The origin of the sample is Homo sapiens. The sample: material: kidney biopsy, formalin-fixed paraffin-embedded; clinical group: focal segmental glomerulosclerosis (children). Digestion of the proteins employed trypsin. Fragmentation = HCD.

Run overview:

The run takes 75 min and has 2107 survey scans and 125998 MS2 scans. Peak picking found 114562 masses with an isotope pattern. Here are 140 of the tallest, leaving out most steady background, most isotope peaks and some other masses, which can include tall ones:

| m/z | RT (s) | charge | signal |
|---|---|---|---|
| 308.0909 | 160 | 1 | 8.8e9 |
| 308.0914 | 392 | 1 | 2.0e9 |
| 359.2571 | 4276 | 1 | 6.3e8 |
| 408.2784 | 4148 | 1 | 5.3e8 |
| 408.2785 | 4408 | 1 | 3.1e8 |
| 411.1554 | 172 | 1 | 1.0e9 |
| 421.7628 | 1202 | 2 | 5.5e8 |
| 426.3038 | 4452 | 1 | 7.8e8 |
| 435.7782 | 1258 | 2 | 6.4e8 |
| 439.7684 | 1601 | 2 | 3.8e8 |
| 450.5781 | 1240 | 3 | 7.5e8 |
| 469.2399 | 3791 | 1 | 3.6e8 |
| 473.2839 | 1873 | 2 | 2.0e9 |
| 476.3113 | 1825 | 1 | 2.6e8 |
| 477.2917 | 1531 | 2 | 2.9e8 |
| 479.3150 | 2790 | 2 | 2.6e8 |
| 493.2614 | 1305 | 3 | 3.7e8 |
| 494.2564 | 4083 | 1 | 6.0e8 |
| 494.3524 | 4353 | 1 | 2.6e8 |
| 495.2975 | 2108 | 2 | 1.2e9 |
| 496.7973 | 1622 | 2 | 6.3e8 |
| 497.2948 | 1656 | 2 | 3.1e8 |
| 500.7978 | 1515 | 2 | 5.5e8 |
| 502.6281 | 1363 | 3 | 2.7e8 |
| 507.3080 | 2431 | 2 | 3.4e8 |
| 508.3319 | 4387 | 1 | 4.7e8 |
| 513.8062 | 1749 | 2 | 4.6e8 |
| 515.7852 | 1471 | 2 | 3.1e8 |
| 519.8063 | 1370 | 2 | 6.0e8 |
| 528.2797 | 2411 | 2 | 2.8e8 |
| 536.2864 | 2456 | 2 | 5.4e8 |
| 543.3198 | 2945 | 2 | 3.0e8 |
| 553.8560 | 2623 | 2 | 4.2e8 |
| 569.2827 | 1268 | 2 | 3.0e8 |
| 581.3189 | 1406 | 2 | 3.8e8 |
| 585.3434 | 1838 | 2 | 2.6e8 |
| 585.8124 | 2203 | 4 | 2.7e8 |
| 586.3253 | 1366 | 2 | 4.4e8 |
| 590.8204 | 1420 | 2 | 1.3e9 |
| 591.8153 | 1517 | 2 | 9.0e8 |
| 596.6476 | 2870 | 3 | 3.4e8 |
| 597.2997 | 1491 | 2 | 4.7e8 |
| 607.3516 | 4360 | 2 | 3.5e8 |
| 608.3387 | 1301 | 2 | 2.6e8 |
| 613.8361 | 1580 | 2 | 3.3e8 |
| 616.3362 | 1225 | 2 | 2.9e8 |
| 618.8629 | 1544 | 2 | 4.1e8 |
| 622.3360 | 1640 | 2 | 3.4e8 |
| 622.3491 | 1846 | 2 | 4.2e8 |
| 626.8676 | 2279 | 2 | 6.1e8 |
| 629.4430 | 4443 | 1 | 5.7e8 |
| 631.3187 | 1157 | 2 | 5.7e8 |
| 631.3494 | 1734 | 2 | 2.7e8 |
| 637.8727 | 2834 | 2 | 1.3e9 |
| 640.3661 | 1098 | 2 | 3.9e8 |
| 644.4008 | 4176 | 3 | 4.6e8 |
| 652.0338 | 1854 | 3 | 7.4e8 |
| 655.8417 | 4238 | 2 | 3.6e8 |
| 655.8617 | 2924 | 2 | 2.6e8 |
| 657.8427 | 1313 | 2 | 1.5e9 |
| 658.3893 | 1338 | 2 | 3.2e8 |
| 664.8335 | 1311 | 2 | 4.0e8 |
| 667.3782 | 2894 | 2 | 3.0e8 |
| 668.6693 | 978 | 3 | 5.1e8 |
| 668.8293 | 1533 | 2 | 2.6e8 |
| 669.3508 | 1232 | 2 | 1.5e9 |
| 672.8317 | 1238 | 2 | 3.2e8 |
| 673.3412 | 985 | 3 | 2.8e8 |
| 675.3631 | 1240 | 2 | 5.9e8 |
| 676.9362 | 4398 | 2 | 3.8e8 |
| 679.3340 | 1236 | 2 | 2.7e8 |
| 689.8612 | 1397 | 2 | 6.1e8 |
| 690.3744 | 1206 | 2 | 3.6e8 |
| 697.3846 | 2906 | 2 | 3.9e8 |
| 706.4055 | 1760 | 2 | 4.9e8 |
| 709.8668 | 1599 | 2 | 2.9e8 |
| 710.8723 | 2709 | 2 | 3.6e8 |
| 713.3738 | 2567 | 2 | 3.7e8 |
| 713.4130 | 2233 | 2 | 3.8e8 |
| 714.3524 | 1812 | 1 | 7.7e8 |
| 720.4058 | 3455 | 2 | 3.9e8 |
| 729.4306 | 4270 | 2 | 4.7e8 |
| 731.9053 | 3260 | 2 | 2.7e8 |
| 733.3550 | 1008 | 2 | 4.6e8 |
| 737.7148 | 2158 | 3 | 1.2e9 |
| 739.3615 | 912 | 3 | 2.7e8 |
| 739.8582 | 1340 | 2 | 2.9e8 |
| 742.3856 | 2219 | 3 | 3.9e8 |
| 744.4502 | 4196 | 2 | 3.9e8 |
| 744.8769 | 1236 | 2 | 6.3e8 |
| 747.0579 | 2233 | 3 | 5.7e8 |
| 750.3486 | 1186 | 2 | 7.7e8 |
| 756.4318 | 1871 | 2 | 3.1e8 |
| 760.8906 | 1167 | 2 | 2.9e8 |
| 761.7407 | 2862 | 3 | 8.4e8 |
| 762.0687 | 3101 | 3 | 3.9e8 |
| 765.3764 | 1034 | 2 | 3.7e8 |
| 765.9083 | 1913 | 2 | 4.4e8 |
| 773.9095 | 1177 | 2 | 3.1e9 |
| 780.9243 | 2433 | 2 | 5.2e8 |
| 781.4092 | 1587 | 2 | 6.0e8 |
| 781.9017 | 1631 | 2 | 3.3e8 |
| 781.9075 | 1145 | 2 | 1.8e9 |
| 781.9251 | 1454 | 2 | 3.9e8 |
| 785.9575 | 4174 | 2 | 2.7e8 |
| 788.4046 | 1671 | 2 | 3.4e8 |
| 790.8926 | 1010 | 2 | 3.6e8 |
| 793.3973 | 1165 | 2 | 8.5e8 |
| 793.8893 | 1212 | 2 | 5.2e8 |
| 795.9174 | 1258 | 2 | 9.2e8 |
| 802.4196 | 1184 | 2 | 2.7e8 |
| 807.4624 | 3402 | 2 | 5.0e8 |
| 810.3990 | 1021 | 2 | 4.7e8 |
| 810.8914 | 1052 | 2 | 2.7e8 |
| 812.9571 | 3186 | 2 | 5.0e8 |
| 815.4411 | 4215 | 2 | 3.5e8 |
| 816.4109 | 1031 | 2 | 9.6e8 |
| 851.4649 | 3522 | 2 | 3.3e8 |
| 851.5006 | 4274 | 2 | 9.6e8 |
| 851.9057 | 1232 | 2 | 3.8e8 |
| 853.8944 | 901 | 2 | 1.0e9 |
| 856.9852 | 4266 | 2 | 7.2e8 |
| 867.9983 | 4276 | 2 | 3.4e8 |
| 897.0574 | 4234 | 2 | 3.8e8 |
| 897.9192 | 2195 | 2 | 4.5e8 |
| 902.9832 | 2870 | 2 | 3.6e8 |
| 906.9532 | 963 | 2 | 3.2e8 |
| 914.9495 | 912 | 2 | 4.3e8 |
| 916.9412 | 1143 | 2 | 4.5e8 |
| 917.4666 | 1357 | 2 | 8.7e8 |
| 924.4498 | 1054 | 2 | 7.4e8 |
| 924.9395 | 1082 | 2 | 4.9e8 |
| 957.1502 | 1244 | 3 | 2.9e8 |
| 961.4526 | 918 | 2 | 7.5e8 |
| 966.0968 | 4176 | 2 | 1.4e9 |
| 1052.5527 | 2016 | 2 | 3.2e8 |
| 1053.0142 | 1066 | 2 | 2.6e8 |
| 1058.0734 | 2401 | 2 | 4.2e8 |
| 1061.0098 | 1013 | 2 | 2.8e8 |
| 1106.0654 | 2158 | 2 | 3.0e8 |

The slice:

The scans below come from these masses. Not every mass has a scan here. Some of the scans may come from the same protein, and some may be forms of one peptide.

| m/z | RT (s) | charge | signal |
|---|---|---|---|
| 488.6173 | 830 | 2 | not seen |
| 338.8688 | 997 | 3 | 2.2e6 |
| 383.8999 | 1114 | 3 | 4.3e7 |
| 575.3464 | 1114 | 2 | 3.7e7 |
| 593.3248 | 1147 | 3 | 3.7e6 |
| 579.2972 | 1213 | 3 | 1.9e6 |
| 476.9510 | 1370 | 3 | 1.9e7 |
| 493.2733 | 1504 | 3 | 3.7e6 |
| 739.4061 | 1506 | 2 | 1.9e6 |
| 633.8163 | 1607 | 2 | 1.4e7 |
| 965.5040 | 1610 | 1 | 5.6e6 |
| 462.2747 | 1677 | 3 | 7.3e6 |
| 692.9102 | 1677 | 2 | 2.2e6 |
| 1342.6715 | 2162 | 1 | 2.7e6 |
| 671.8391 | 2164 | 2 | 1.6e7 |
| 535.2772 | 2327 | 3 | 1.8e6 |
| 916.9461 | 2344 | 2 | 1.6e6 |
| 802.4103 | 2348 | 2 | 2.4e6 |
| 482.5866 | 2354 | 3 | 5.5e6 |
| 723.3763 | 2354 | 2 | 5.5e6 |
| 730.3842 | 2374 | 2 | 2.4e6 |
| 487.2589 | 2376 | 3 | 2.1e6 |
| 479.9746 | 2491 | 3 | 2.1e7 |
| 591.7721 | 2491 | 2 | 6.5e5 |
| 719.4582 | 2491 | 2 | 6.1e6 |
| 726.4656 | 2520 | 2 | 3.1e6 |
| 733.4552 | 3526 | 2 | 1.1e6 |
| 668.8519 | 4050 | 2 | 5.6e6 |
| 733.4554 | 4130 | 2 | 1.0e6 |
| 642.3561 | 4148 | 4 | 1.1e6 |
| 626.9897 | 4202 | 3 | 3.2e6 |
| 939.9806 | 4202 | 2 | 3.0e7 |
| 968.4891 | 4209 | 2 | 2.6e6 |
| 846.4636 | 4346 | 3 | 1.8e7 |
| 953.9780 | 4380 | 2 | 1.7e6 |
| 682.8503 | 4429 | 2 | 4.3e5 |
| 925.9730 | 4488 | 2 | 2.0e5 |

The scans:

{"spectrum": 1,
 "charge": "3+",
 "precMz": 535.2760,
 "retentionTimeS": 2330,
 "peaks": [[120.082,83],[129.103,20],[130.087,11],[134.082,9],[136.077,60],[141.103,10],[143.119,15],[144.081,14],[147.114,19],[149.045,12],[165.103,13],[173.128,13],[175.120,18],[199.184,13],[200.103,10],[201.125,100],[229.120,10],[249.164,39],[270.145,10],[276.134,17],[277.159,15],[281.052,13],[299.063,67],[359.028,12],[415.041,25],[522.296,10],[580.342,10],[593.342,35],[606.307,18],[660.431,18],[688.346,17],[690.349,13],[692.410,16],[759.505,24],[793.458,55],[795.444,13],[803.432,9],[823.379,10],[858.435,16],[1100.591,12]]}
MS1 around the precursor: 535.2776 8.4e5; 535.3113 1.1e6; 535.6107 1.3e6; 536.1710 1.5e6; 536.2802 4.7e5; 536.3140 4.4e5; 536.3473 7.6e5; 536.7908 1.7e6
Best match: DIFQEIYDK[Methyl]QYK
Confidence in the match: less likely, 35%
Alternative assignments: something else (more likely than not, 65%)
Protein: Isocitrate dehydrogenase [NADP] cytoplasmic (IDH1, O75874), if the peptide is right
What each peak is: {"147.114": "y1+", "580.342": "y4+", "858.435": "y6+", "688.346": "y10++", "229.120": "b2+", "129.103": "y1-H2O+", "130.087": "y1-NH3+", "606.307": "y9-NH3++", "201.125": "a2+", "120.082": "F immonium", "136.077": "Y immonium"}

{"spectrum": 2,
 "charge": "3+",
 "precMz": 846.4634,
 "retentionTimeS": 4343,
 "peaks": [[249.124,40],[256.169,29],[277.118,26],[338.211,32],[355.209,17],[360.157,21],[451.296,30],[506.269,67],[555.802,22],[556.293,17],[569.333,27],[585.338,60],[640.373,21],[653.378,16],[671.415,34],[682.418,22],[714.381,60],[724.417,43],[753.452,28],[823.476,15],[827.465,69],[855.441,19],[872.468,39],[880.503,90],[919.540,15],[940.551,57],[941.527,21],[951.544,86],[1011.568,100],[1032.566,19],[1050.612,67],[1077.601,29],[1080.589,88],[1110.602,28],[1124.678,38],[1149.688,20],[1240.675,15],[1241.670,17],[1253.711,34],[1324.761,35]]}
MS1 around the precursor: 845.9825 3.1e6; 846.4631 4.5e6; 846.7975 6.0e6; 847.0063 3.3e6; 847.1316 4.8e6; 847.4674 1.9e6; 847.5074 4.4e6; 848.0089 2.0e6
Best match: EFTPPVQAAYQK[Formyl]VVAGVANALAHK
Confidence in the match: less likely, 35%
Alternative assignments: something else (more likely than not, 65%)
Protein: Hemoglobin subunit beta (HBB, P68871) (or a close relative), if the peptide is right
What each peak is: {"355.209": "y3+", "653.378": "y6+", "724.417": "y7+", "823.476": "y8+", "880.503": "y9+", "951.544": "y10+", "1050.612": "y11+", "1149.688": "y12+", "1080.589": "y21++", "277.118": "b2+", "360.157": "b3-H2O+", "249.124": "a2+", "256.169": "internal-ALA"}

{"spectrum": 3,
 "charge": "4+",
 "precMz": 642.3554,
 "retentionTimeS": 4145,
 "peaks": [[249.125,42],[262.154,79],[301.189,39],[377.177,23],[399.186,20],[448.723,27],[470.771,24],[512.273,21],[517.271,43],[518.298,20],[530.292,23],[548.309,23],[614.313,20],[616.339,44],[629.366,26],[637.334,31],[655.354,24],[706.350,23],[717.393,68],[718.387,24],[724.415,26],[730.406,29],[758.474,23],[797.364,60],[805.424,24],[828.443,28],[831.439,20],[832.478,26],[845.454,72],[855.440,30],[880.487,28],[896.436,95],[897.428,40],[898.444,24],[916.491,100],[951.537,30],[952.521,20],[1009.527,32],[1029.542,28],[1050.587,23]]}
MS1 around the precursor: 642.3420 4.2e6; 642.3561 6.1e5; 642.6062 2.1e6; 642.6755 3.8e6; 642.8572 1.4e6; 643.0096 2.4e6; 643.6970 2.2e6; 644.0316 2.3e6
Best match: [Carbamidomethyl]-EFTPPVQAAYQKVVAGVANALAHK
Confidence in the match: less likely, 25%
Alternative assignments: E[Carbamidomethyl]FTPPVQAAYQKVVAGVANALAHK (less likely, 10%); something else (more likely than not, 65%)
These differ only in where the modification sits.
Protein: Hemoglobin subunit beta (HBB, P68871) (or a close relative), if the peptide is right
What each peak is for the first candidate: {"724.415": "y7+", "880.487": "y9+", "951.537": "y10+", "1050.587": "y11+"}

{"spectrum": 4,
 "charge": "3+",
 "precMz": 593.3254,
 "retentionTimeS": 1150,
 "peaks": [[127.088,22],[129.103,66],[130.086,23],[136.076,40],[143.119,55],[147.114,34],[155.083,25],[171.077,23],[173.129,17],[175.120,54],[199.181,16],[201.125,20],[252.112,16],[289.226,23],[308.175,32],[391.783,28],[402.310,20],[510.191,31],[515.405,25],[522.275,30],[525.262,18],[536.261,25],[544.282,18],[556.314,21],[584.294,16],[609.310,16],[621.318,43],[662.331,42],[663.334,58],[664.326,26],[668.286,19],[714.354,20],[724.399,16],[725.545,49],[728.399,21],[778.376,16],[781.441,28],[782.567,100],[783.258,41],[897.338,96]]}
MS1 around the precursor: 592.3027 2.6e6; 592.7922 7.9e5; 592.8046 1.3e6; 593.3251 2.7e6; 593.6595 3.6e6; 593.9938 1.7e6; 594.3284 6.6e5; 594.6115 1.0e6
Best match: HNEETGDNVGPLIIK[Methyl]K
Confidence in the match: about even, 40%
Alternative assignments: something else (about even, 60%)
Protein: CDGSH iron-sulfur domain-containing protein 1 (CISD1, Q9NZ45), if the peptide is right
What each peak is: {"147.114": "y1+", "289.226": "y2+", "402.310": "y3+", "391.783": "y7++", "252.112": "b2+", "897.338": "b8+", "129.103": "y1-H2O+", "130.086": "y1-NH3+"}

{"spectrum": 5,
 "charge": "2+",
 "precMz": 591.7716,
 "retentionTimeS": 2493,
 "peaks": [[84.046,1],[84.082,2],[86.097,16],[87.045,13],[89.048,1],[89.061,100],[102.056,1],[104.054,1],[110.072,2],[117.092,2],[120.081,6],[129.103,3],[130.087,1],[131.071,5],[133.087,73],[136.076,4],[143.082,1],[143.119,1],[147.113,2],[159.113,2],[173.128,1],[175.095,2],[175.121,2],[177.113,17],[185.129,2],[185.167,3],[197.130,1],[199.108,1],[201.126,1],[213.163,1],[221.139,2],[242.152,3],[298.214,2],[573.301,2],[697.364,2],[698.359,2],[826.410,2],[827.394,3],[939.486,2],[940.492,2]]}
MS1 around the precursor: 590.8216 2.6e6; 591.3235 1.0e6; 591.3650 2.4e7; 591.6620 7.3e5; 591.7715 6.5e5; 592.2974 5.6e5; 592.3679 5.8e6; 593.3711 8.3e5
Best match: no confident match

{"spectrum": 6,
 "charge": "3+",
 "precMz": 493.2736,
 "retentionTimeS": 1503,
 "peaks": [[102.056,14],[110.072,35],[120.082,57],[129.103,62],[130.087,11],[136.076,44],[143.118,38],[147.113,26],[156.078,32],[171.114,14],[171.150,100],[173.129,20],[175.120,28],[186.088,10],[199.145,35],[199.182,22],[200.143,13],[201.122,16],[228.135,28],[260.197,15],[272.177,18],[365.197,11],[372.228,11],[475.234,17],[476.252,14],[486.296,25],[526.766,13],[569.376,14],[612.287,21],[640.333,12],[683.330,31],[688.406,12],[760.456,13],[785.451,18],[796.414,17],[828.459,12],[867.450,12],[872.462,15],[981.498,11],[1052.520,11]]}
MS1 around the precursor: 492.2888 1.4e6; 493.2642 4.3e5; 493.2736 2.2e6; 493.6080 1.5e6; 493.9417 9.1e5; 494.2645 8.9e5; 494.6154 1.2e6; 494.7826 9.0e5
Best match: VVAGVANALAHK[Formyl]YH
Confidence in the match: highly likely, 90%
Protein: Hemoglobin subunit beta (HBB, P68871) (or a close relative)
What each peak is: {"156.078": "y1+", "475.234": "y3+", "612.287": "y4+", "683.330": "y5+", "796.414": "y6+", "867.450": "y7+", "981.498": "y8+", "1052.520": "y9+", "526.766": "y9++", "640.333": "y12++", "199.145": "b2+", "171.150": "a2+", "143.118": "internal-VA-CO", "171.114": "internal-VA", "186.088": "internal-AN", "228.135": "internal-VAG", "365.197": "internal-AHK[Formyl]", "110.072": "H immonium", "136.076": "Y immonium"}

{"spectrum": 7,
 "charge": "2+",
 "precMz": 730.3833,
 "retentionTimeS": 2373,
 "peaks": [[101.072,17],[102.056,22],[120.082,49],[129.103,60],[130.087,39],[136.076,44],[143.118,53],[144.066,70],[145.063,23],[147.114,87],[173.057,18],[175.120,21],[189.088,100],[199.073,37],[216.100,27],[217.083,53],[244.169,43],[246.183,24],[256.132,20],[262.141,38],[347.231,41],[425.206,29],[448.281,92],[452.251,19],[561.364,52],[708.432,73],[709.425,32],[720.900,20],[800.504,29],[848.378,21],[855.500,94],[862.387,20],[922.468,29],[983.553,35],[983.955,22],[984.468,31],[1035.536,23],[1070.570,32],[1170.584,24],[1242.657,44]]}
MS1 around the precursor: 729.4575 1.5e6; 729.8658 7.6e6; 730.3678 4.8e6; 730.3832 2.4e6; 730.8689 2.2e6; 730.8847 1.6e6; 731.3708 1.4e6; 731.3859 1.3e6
Best match: FK[Methyl]DIFQEIYDK
Confidence in the match: highly likely, 85%
Alternative assignments: something else (less likely, 15%)
Protein: Isocitrate dehydrogenase [NADP] cytoplasmic (IDH1, O75874)
What each peak is: {"147.114": "y1+", "262.141": "y2+", "425.206": "y3+", "1170.584": "y9+", "922.468": "b7+", "129.103": "y1-H2O+", "130.087": "y1-NH3+", "101.072": "Q immonium", "102.056": "E immonium", "120.082": "F immonium", "136.076": "Y immonium"}

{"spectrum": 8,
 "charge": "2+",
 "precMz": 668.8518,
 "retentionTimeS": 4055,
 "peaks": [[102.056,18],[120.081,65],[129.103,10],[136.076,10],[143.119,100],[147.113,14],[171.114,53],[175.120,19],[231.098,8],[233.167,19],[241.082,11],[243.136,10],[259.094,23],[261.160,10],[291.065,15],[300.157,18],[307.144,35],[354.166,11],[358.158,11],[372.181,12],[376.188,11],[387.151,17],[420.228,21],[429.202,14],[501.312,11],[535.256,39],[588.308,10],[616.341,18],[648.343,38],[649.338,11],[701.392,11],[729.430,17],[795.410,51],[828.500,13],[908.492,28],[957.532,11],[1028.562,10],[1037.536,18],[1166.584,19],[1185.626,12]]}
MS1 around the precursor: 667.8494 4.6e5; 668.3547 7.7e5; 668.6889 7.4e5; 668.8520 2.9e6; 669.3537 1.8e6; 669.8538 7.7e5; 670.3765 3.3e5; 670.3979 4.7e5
Best match: GIEELFLDLC[Carbamidomethyl]K
Confidence in the match: almost certain, 99%
Protein: Ras-related protein Rab-21 (RAB21, Q9UL25)
What each peak is: {"147.113": "y1+", "307.144": "y2+", "420.228": "y3+", "535.256": "y4+", "648.343": "y5+", "795.410": "y6+", "908.492": "y7+", "1037.536": "y8+", "1166.584": "y9+", "171.114": "b2+", "300.157": "b3+", "429.202": "b4+", "129.103": "y1-H2O+", "143.119": "a2+", "231.098": "internal-EE-CO", "241.082": "internal-EE-H2O", "243.136": "internal-IE", "259.094": "internal-EE", "354.166": "internal-IEE-H2O", "372.181": "internal-IEE", "376.188": "internal-FLD", "102.056": "E immonium", "120.081": "F immonium"}
Likely also present: FISNEQVPMEVIDNVIR, 3+, precursor 668.36. Ions: y1+ 175.120, b2+ 261.160, y5+ 616.341, y6+ 729.430, y7+ 828.500, y10+ 1185.626

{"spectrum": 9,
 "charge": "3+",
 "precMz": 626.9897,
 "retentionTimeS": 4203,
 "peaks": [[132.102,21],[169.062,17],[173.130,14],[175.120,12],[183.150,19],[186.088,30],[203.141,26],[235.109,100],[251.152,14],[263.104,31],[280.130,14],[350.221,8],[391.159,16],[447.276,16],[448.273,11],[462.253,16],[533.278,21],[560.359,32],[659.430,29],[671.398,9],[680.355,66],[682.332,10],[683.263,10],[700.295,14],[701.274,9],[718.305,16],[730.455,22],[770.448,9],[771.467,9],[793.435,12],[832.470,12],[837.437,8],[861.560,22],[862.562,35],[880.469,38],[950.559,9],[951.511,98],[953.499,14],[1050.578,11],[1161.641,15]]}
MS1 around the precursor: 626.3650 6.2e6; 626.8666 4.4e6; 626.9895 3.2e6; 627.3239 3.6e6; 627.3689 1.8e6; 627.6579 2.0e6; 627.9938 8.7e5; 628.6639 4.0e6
Best match: GQETSTNPIASIFAWTR
Confidence in the match: almost certain, 99%
Protein: Isocitrate dehydrogenase [NADP] cytoplasmic (IDH1, O75874)
What each peak is: {"175.120": "y1+", "462.253": "y3+", "533.278": "y4+", "680.355": "y5+", "793.435": "y6+", "880.469": "y7+", "951.511": "y8+", "1161.641": "y10+", "186.088": "b2+", "718.305": "b7+", "169.062": "b2-NH3+", "700.295": "b7-H2O+", "701.274": "b7-NH3+"}

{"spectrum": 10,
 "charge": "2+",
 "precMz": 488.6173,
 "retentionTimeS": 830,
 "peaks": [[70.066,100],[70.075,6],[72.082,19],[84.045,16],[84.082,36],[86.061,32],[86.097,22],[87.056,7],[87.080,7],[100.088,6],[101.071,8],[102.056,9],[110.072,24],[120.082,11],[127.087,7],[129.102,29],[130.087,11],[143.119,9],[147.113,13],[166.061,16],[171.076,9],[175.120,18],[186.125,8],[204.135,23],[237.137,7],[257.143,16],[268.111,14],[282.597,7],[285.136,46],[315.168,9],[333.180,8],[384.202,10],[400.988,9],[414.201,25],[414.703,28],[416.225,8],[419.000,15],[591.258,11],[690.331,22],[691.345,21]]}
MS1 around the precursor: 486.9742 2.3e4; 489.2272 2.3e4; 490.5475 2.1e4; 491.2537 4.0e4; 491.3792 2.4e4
Best match: no reliable match

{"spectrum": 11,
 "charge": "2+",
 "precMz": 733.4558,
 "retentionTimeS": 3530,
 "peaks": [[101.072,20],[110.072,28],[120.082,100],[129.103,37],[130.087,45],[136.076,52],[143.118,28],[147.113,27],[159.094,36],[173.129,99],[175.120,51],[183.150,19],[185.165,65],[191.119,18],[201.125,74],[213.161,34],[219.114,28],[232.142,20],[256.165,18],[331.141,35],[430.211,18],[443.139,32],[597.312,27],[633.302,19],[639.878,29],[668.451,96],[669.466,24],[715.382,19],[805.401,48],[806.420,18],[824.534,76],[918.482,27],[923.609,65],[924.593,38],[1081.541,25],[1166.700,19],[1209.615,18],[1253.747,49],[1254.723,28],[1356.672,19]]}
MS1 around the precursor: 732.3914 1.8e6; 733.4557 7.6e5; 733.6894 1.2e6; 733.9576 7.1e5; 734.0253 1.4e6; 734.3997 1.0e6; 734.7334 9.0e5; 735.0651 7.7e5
Best match: LVSGWVK[Formyl]PIIIGR
Confidence in the match: highly likely, 90%
Protein: Isocitrate dehydrogenase [NADP] cytoplasmic (IDH1, O75874)
What each peak is: {"175.120": "y1+", "232.142": "y2+", "668.451": "y6+", "824.534": "y7+", "923.609": "y8+", "1166.700": "y10+", "1253.747": "y11+", "213.161": "b2+", "185.165": "a2+", "331.141": "internal-SGW", "430.211": "internal-VSGW", "159.094": "W immonium"}

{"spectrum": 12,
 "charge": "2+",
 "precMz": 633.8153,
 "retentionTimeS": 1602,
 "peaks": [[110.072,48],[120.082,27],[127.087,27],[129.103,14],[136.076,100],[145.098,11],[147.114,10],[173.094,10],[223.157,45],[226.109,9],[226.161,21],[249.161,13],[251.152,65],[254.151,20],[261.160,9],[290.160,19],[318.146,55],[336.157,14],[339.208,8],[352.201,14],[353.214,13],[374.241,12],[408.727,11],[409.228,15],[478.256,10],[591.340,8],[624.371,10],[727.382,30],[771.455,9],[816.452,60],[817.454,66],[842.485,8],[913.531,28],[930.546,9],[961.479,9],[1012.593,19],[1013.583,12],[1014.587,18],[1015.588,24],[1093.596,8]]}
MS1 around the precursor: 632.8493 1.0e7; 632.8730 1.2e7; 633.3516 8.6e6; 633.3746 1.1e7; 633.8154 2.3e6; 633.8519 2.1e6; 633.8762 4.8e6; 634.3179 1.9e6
Best match: TGFSFPTQEPR
Confidence in the match: about even, 50%
Alternative assignments: something else (about even, 50%)
Protein: Vinexin (SORBS3, O60504), if the peptide is right
What each peak is: {"727.382": "y6+", "961.479": "y8+", "120.082": "F immonium"}

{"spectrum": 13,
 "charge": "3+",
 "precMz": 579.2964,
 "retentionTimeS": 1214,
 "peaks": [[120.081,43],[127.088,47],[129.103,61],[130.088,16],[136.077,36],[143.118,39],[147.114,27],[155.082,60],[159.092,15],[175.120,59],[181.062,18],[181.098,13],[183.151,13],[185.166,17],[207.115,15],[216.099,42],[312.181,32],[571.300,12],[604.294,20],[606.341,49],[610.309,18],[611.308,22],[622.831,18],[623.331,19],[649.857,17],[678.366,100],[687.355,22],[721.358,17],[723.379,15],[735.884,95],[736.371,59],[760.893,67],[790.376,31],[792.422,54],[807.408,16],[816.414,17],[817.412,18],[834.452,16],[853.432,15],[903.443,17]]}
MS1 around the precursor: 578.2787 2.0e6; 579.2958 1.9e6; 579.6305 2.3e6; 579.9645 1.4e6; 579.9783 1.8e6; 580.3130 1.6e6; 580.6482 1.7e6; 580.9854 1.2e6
Best match: SQFEAQK[Methyl]IWYEHR
Confidence in the match: highly likely, 85%
Alternative assignments: something else (less likely, 15%)
Protein: Isocitrate dehydrogenase [NADP] cytoplasmic (IDH1, O75874)
What each peak is: {"175.120": "y1+", "312.181": "y2+", "604.294": "y4+", "790.376": "y5+", "903.443": "y6+", "622.831": "y9++", "687.355": "y10++", "760.893": "y11++", "216.099": "b2+", "816.414": "y12-NH3++", "120.081": "F immonium", "136.077": "Y immonium", "159.092": "W immonium", "623.331": "y9++ iso1"}

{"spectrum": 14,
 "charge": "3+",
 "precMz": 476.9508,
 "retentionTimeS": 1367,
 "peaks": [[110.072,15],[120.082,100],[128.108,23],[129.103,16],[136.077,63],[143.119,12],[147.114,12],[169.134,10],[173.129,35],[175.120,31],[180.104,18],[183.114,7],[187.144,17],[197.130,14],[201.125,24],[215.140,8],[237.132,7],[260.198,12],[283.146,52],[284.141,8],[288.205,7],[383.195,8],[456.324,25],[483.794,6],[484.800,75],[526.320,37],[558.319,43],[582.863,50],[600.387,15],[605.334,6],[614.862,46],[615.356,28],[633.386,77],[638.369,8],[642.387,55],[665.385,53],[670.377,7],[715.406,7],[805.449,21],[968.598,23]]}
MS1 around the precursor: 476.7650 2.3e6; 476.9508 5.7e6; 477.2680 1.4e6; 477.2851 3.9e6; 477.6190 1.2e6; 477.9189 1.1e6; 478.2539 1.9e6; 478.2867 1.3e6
Best match: unknown

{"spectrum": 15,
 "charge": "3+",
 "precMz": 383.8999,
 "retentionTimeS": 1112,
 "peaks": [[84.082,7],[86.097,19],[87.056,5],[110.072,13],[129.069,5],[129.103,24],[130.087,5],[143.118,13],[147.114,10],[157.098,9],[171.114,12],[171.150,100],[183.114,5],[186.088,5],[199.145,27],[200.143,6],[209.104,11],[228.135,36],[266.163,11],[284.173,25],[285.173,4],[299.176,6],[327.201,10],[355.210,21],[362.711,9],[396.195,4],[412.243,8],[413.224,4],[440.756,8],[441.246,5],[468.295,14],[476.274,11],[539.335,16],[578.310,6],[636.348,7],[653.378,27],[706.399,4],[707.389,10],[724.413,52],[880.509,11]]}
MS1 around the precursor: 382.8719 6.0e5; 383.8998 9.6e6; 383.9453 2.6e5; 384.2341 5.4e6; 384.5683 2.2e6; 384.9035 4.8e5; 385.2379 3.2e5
Compared with scan 6, this peptide measures about 328.12 Da lighter. The peaks in common include that scan's b2+. Shifted by that mass: that scan's y3+ to 147.114 (y1+ here), y4+ to 284.173 (y2+ here), y5+ to 355.210 (y3+ here), y6+ to 468.295 (y4+ here), y7+ to 539.335 (y5+ here).
Best match: VVAGVANALAHK
Confidence in the match: almost certain, 99%
Protein: Hemoglobin subunit beta (HBB, P68871) (or a close relative)
What each peak is: {"147.114": "y1+", "284.173": "y2+", "355.210": "y3+", "468.295": "y4+", "539.335": "y5+", "653.378": "y6+", "724.413": "y7+", "362.711": "y7++", "412.243": "y8++", "880.509": "y9+", "440.756": "y9++", "476.274": "y10++", "199.145": "b2+", "327.201": "b4+", "129.103": "y1-H2O+", "130.087": "y1-NH3+", "266.163": "y2-H2O+", "636.348": "y6-NH3+", "707.389": "y7-NH3+", "171.150": "a2+", "143.118": "internal-VA-CO", "157.098": "internal-GV", "171.114": "internal-VA", "186.088": "internal-AN", "209.104": "internal-AH", "228.135": "internal-VAG", "84.082": "K-NH3 immonium", "86.097": "L/I immonium", "87.056": "N immonium", "110.072": "H immonium"}

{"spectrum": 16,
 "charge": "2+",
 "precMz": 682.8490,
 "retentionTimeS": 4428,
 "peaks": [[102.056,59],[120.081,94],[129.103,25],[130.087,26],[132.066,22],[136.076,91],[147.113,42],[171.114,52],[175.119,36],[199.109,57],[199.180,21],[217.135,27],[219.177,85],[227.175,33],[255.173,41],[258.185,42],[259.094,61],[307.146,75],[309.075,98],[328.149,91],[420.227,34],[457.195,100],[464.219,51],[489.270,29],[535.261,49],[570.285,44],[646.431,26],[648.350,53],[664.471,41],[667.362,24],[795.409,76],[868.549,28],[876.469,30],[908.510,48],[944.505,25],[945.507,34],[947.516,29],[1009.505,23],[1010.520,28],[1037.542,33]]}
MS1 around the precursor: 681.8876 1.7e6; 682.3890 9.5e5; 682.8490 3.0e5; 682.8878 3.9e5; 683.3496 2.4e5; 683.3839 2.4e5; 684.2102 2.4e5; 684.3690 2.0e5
Compared with scan 8, this peptide measures about 27.99 Da heavier. Recurring here: that scan's y1+, y2+, y3+, y4+, y5+, y6+, y7+ and y8+. Moved by the same mass: that scan's b2+ to 199.109, b3+ to 328.149, b4+ to 457.195.
Best match: [Formyl]-GIEELFLDLC[Carbamidomethyl]K
Confidence in the match: highly likely, 90%
Protein: Ras-related protein Rab-21 (RAB21, Q9UL25)
What each peak is: {"147.113": "y1+", "307.146": "y2+", "420.227": "y3+", "535.261": "y4+", "648.350": "y5+", "795.409": "y6+", "908.510": "y7+", "1037.542": "y8+", "199.109": "b2+", "328.149": "b3+", "457.195": "b4+", "570.285": "b5+", "129.103": "y1-H2O+", "130.087": "y1-NH3+", "171.114": "a2+", "259.094": "internal-EE", "489.270": "internal-LFLD", "102.056": "E immonium", "120.081": "F immonium"}

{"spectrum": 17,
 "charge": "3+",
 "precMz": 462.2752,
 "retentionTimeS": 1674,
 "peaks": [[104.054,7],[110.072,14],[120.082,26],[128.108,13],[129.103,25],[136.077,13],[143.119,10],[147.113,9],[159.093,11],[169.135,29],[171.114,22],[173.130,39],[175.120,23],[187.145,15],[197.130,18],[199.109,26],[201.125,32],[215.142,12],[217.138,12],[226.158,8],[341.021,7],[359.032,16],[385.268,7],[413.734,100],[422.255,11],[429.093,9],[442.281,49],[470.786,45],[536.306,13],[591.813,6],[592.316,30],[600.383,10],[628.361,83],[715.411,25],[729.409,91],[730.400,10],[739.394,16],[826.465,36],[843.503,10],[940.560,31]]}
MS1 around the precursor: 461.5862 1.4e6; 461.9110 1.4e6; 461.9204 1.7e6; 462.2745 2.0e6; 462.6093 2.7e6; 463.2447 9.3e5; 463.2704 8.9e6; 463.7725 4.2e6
Best match: VTIMPKDIQLAR
Confidence in the match: almost certain, 99%
Protein: Histone H3.3 (H3-3A, P84243) (or a close relative)
What each peak is: {"175.120": "y1+", "600.383": "y5+", "715.411": "y6+", "843.503": "y7+", "422.255": "y7++", "940.560": "y8+", "470.786": "y8++", "536.306": "y9++", "201.125": "b2+", "826.465": "y7-NH3+", "173.130": "a2+", "104.054": "M immonium"}

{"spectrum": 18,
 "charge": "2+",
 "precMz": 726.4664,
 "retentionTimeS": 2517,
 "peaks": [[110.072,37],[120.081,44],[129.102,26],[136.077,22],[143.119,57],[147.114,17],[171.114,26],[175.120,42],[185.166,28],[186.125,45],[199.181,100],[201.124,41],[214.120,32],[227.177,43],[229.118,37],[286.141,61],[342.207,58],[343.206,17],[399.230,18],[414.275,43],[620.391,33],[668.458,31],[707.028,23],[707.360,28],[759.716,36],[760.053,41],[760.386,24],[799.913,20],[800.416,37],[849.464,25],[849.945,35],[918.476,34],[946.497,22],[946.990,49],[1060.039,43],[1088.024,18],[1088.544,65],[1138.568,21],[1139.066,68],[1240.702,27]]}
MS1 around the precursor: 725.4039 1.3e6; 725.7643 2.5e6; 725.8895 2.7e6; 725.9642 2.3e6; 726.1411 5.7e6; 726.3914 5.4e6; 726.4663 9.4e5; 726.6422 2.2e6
Best match: no confident match

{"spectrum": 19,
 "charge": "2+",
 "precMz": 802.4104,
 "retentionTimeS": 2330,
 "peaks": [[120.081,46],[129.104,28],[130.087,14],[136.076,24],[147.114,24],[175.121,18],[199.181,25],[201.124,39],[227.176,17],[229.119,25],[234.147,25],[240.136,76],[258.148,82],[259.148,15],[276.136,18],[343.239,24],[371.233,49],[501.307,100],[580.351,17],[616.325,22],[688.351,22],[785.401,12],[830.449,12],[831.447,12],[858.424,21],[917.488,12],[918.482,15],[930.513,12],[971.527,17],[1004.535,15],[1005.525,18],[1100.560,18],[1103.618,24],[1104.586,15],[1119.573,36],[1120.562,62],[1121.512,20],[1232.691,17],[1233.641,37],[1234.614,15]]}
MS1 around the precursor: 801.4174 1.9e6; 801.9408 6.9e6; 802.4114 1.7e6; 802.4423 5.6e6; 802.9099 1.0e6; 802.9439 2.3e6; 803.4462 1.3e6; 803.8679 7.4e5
Best match: DIFQEIYDK[Methyl]QYK
Confidence in the match: highly likely, 85%
Alternative assignments: something else (less likely, 15%)
Protein: Isocitrate dehydrogenase [NADP] cytoplasmic (IDH1, O75874)
What each peak is: {"147.114": "y1+", "580.351": "y4+", "971.527": "y7+", "1100.560": "y8+", "688.351": "y10++", "229.119": "b2+", "129.104": "y1-H2O+", "130.087": "y1-NH3+", "201.124": "a2+", "120.081": "F immonium", "136.076": "Y immonium"}

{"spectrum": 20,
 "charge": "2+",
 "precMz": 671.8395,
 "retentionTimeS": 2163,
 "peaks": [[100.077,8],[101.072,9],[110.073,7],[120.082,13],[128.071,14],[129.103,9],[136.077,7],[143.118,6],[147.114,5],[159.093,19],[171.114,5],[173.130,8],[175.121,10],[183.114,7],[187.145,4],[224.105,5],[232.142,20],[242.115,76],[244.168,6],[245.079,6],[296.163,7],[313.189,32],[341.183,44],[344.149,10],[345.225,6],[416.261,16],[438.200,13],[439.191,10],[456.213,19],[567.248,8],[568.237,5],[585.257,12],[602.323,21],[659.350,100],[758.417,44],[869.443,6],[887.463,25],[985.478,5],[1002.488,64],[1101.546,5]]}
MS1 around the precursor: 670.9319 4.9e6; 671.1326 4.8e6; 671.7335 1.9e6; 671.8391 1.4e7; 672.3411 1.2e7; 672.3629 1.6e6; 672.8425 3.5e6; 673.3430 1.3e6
Best match: [Formyl]-VNVDEVGGEALGR
Confidence in the match: highly likely, 90%
Protein: Hemoglobin subunit beta (HBB, P68871) (or a close relative)
What each peak is: {"175.121": "y1+", "232.142": "y2+", "345.225": "y3+", "416.261": "y4+", "602.323": "y6+", "659.350": "y7+", "758.417": "y8+", "887.463": "y9+", "1002.488": "y10+", "1101.546": "y11+", "128.071": "b1+", "242.115": "b2+", "341.183": "b3+", "456.213": "b4+", "585.257": "b5+", "869.443": "y9-H2O+", "985.478": "y10-NH3+", "224.105": "b2-H2O+", "438.200": "b4-H2O+", "439.191": "b4-NH3+", "567.248": "b5-H2O+", "100.077": "a1+", "313.189": "a3+", "143.118": "internal-LG-CO", "171.114": "internal-LG", "245.079": "internal-DE", "344.149": "internal-VDE"}

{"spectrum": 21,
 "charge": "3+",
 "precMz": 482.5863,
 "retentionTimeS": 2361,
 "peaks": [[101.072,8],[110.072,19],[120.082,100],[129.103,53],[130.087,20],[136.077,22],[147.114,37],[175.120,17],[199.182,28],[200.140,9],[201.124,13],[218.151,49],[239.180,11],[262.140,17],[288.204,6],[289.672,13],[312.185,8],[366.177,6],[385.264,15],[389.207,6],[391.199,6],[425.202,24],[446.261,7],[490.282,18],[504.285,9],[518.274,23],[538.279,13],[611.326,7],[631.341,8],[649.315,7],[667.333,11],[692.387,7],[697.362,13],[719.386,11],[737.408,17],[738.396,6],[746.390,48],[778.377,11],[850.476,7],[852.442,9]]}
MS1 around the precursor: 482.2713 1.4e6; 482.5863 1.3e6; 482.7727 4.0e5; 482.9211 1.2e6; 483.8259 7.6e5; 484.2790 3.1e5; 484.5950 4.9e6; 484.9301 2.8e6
Against scan 7, this peptide measures about 14.01 Da lighter. Recurring here: that scan's y1+, y2+ and y3+.
Best match: FKDIFQEIYDK
Confidence in the match: almost certain, 99%
Protein: Isocitrate dehydrogenase [NADP] cytoplasmic (IDH1, O75874)
What each peak is: {"147.114": "y1+", "262.140": "y2+", "425.202": "y3+", "667.333": "y5+", "391.199": "b3+", "504.285": "b4+", "129.103": "y1-H2O+", "130.087": "y1-NH3+", "649.315": "y5-H2O+", "778.377": "y6-NH3+", "101.072": "Q immonium", "120.082": "F immonium", "136.077": "Y immonium"}

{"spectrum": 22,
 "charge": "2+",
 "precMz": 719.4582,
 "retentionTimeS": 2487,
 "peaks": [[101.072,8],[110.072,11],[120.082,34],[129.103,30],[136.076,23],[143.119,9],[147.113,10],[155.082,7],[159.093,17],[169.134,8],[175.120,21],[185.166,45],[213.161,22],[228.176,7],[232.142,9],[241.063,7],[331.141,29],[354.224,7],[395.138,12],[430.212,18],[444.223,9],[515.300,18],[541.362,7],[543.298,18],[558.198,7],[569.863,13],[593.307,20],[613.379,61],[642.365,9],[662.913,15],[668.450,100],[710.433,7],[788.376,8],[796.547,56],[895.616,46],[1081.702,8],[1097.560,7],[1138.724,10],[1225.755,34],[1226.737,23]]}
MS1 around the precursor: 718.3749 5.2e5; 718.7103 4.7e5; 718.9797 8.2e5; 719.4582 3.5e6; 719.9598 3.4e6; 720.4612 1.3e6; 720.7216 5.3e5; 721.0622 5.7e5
Compared with scan 11, the neutral mass is about 28.00 Da lighter. Shared peaks include scan 11's b2+, y1+, y2+ and y6+. Moved by the same mass: that scan's y7+ to 796.547, y8+ to 895.616, y10+ to 1138.724, y11+ to 1225.755.
Best match: LVSGWVKPIIIGR
Confidence in the match: almost certain, 99%
Protein: Isocitrate dehydrogenase [NADP] cytoplasmic (IDH1, O75874)
What each peak is: {"175.120": "y1+", "232.142": "y2+", "668.450": "y6+", "796.547": "y7+", "895.616": "y8+", "1081.702": "y9+", "1138.724": "y10+", "569.863": "y10++", "1225.755": "y11+", "613.379": "y11++", "662.913": "y12++", "213.161": "b2+", "543.298": "b5+", "642.365": "b6+", "185.166": "a2+", "515.300": "a5+", "331.141": "internal-SGW", "430.212": "internal-VSGW", "159.093": "W immonium"}

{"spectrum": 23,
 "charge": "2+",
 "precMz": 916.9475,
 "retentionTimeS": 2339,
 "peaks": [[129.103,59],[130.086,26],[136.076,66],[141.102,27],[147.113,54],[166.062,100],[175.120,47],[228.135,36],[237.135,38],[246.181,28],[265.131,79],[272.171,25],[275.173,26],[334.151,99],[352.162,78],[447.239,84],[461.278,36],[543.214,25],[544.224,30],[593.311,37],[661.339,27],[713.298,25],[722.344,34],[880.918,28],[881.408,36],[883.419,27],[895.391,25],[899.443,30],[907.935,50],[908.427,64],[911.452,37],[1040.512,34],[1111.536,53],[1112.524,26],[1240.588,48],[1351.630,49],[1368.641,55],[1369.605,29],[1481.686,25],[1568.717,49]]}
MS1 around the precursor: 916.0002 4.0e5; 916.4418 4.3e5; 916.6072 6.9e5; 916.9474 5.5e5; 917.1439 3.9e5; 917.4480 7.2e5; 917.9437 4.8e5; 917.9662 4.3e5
Best match: [Formyl]-HVSIQEAESYAESVGAK
Confidence in the match: highly likely, 90%
Protein: Ras-related protein Rab-21 (RAB21, Q9UL25)
What each peak is: {"147.113": "y1+", "275.173": "y3+", "461.278": "y5+", "661.339": "y7+", "911.452": "y9+", "1111.536": "y11+", "1240.588": "y12+", "1368.641": "y13+", "1481.686": "y14+", "1568.717": "y15+", "166.062": "b1+", "265.131": "b2+", "352.162": "b3+", "593.311": "b5+", "722.344": "b6+", "129.103": "y1-H2O+", "130.086": "y1-NH3+", "334.151": "b3-H2O+", "447.239": "b4-H2O+", "237.135": "a2+", "907.935": "precursor-H2O++", "908.427": "precursor-NH3++", "228.135": "internal-VGA", "136.076": "Y immonium"}

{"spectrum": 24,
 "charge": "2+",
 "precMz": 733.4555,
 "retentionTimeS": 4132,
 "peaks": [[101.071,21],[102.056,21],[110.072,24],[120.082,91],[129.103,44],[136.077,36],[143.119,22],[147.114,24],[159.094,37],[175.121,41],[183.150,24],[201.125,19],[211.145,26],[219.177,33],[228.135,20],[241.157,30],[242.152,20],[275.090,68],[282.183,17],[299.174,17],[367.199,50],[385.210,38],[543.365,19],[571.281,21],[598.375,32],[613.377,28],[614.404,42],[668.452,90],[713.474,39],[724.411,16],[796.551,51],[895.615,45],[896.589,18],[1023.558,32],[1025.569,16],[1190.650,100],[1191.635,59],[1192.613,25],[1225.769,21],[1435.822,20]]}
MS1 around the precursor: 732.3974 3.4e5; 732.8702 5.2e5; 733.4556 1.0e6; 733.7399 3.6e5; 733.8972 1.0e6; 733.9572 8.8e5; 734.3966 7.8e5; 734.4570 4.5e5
Relative to scan 22, the neutral mass is about 27.99 Da heavier. Shared peaks include scan 22's y1+, y6+, y7+, y8+, y11+ and y11++. Moved by the same mass: scan 22's b2+ to 241.157.
Best match: [Formyl]-LVSGWVKPIIIGR
Confidence in the match: highly likely, 85%
Alternative assignments: something else (less likely, 15%)
Protein: Isocitrate dehydrogenase [NADP] cytoplasmic (IDH1, O75874)
What each peak is: {"175.121": "y1+", "668.452": "y6+", "796.551": "y7+", "895.615": "y8+", "1225.769": "y11+", "613.377": "y11++", "241.157": "b2+", "385.210": "b4+", "367.199": "b4-H2O+", "159.094": "W immonium"}

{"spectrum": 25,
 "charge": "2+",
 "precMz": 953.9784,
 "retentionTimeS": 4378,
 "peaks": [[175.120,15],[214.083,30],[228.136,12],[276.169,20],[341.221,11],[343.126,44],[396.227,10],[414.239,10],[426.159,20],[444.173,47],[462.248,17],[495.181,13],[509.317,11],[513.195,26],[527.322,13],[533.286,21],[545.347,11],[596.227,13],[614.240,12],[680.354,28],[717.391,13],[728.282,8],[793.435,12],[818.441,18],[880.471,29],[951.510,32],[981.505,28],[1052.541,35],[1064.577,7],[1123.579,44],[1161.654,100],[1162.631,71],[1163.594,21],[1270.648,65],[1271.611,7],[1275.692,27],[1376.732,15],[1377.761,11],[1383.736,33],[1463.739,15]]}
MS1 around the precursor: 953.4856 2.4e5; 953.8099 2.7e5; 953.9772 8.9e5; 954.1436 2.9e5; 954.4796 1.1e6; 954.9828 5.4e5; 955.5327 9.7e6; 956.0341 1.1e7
Against scan 9, the neutral mass is about 27.99 Da heavier. Recurring here: scan 9's y1+, y3+, y4+, y5+, y6+, y7+, y8+ and y10+. Moved by the same mass: that scan's b2+ to 214.083.
Best match: [Formyl]-GQETSTNPIASIFAWTR
Confidence in the match: highly likely, 90%
Protein: Isocitrate dehydrogenase [NADP] cytoplasmic (IDH1, O75874)
What each peak is: {"175.120": "y1+", "276.169": "y2+", "462.248": "y3+", "533.286": "y4+", "680.354": "y5+", "793.435": "y6+", "880.471": "y7+", "951.510": "y8+", "1161.654": "y10+", "1275.692": "y11+", "1376.732": "y12+", "214.083": "b2+", "343.126": "b3+", "444.173": "b4+", "426.159": "b4-H2O+", "513.195": "b5-H2O+", "614.240": "b6-H2O+", "728.282": "b7-H2O+", "396.227": "internal-NPIA"}

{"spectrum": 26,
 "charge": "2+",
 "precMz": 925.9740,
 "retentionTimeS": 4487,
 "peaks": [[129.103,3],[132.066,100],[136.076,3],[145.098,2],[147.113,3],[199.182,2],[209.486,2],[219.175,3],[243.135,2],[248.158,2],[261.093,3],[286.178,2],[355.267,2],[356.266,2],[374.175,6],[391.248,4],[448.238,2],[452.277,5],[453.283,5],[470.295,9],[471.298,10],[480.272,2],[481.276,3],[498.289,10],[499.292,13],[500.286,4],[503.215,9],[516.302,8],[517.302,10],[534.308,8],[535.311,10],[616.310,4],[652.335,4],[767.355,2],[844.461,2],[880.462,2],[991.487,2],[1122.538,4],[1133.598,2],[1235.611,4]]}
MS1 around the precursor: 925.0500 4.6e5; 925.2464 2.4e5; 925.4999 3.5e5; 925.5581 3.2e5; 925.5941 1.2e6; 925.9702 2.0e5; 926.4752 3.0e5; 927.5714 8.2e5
Best match: [Formyl]-TMLELLNQLDGFEATK
Confidence in the match: highly likely, 90%
Protein: 26S proteasome regulatory subunit 8 (PSMC5, P62195)
What each peak is: {"147.113": "y1+", "248.158": "y2+", "448.238": "y4+", "652.335": "y6+", "767.355": "y7+", "1122.538": "y10+", "1235.611": "y11+", "261.093": "b2+", "374.175": "b3+", "503.215": "b4+", "616.310": "b5+", "129.103": "y1-H2O+", "991.487": "y9-NH3+"}

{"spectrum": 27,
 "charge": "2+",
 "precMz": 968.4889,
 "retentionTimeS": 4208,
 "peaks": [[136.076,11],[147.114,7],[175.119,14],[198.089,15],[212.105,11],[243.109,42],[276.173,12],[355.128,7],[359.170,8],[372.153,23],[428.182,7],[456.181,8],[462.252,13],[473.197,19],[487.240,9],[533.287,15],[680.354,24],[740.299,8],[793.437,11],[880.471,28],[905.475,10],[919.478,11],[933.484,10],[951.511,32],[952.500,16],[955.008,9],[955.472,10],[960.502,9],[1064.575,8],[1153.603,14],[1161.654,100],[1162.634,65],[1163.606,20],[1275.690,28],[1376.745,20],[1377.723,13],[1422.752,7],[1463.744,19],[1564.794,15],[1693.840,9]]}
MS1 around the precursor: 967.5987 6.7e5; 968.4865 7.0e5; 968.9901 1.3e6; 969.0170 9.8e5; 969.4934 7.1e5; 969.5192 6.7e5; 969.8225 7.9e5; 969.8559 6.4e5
Compared with scan 9, this peptide measures about 57.02 Da heavier. Shared peaks include scan 9's y1+, y3+, y4+, y5+, y6+, y7+, y8+ and y10+. Moved by the same mass: scan 9's b2+ to 243.109.
Best match: [Carbamidomethyl]-GQETSTNPIASIFAWTR
Confidence in the match: more likely than not, 70%
Alternative assignments: something else (less likely, 30%)
Protein: Isocitrate dehydrogenase [NADP] cytoplasmic (IDH1, O75874), if the peptide is right
What each peak is: {"175.119": "y1+", "462.252": "y3+", "533.287": "y4+", "680.354": "y5+", "793.437": "y6+", "880.471": "y7+", "951.511": "y8+", "1064.575": "y9+", "1161.654": "y10+", "1275.690": "y11+", "1376.745": "y12+", "1463.744": "y13+", "1564.794": "y14+", "1693.840": "y15+", "243.109": "b2+", "372.153": "b3+", "473.197": "b4+", "933.484": "y8-H2O+", "355.128": "b3-NH3+", "456.181": "b4-NH3+", "212.105": "internal-NP", "359.170": "internal-AWT"}

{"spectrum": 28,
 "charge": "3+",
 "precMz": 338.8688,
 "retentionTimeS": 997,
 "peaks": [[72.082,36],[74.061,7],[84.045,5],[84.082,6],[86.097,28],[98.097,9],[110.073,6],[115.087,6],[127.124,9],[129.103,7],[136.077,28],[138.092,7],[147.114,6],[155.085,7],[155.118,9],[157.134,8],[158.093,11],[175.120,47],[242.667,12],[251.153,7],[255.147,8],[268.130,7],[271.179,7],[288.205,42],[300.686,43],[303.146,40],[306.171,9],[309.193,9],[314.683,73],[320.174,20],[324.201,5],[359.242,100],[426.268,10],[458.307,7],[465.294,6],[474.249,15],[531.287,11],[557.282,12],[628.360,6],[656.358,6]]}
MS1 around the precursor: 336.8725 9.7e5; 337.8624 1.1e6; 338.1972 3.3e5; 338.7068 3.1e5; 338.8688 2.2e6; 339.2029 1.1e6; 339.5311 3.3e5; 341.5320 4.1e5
Best match: YRPGT[Dehydrated]VALR
Confidence in the match: highly likely, 90%
Protein: Histone H3.3 (H3-3A, P84243) (or a close relative)
What each peak is: {"175.120": "y1+", "288.205": "y2+", "359.242": "y3+", "458.307": "y4+", "271.179": "y5++", "426.268": "y8++", "320.174": "b2+", "474.249": "b4+", "557.282": "b5+", "656.358": "b6+", "158.093": "y1-NH3+", "303.146": "b2-NH3+", "628.360": "a6+", "72.082": "V immonium", "86.097": "L/I immonium", "136.077": "Y immonium"}

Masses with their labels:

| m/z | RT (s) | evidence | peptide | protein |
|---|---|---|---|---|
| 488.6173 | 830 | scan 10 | unlabelled | - |
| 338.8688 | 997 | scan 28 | YRPGT[Dehydrated]VALR | H3-3A (or a close relative) |
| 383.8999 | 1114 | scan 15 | VVAGVANALAHK | HBB (or a close relative) |
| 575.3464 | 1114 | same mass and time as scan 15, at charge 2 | VVAGVANALAHK | HBB (or a close relative) |
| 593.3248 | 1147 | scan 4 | HNEETGDNVGPLIIK[Methyl]K (only a guess) | CISD1, if the peptide is right |
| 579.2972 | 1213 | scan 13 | SQFEAQK[Methyl]IWYEHR | IDH1 |
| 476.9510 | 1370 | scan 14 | unlabelled | - |
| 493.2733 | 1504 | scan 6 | VVAGVANALAHK[Formyl]YH | HBB (or a close relative) |
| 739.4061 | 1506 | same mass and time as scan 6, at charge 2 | VVAGVANALAHK[Formyl]YH | HBB (or a close relative) |
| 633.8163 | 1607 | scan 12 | TGFSFPTQEPR (uncertain) | SORBS3, if the peptide is right |
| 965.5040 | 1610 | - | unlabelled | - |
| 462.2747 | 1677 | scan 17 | VTIMPKDIQLAR | H3-3A (or a close relative) |
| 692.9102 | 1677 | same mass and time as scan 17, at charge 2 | VTIMPKDIQLAR | H3-3A (or a close relative) |
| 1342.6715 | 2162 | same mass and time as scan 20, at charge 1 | [Formyl]-VNVDEVGGEALGR | HBB (or a close relative) |
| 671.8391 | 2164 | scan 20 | [Formyl]-VNVDEVGGEALGR | HBB (or a close relative) |
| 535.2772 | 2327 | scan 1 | DIFQEIYDK[Methyl]QYK (only a guess) | IDH1, if the peptide is right |
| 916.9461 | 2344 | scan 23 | [Formyl]-HVSIQEAESYAESVGAK | RAB21 |
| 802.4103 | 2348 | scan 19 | DIFQEIYDK[Methyl]QYK | IDH1 |
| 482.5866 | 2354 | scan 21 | FKDIFQEIYDK | IDH1 |
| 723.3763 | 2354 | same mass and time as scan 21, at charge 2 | FKDIFQEIYDK | IDH1 |
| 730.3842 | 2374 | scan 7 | FK[Methyl]DIFQEIYDK | IDH1 |
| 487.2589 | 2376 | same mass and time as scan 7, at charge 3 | FK[Methyl]DIFQEIYDK | IDH1 |
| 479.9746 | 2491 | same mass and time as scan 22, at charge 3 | LVSGWVKPIIIGR | IDH1 |
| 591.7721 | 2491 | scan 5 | unlabelled | - |
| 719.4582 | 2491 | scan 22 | LVSGWVKPIIIGR | IDH1 |
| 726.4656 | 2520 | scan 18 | unlabelled | - |
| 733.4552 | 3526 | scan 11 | LVSGWVK[Formyl]PIIIGR | IDH1 |
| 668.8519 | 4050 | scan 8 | GIEELFLDLC[Carbamidomethyl]K | RAB21 |
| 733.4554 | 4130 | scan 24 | [Formyl]-LVSGWVKPIIIGR | IDH1 |
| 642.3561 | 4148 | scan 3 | [Carbamidomethyl]-EFTPPVQAAYQKVVAGVANALAHK (only a guess) | HBB (or a close relative), if the peptide is right |
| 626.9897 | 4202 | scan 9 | GQETSTNPIASIFAWTR | IDH1 |
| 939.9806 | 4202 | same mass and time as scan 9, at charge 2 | GQETSTNPIASIFAWTR | IDH1 |
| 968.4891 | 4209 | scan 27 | [Carbamidomethyl]-GQETSTNPIASIFAWTR (uncertain) | IDH1, if the peptide is right |
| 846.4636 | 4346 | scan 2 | EFTPPVQAAYQK[Formyl]VVAGVANALAHK (only a guess) | HBB (or a close relative), if the peptide is right |
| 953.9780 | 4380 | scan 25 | [Formyl]-GQETSTNPIASIFAWTR | IDH1 |
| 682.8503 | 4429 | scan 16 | [Formyl]-GIEELFLDLC[Carbamidomethyl]K | RAB21 |
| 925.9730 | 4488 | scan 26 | [Formyl]-TMLELLNQLDGFEATK | PSMC5 |

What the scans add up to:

- Scans 6, 15 and 20: 3 peptides of Hemoglobin subunit beta (HBB, P68871). These scans cover residues 19-31 and 134-147 of its 147 residues. 2 of the peptides could also come from a close relative. Scans 2 and 3 may belong here too.
- Scans 7, 9, 11, 13, 19, 21, 22, 24 and 25: 5 peptides of Isocitrate dehydrogenase [NADP] cytoplasmic (IDH1, O75874). These scans cover residues 120-132, 223-249 and 322-338 of its 414 residues. Scans 1 and 27 may belong here too.
- Scans 8, 16 and 23: 2 peptides of Ras-related protein Rab-21 (RAB21, Q9UL25). These scans cover residues 141-157 and 168-178 of its 225 residues.
- Scans 17 and 28: 2 peptides of Histone H3.3 (H3-3A, P84243). These scans cover residues 42-50 and 118-129 of its 136 residues. Each could also come from a close relative.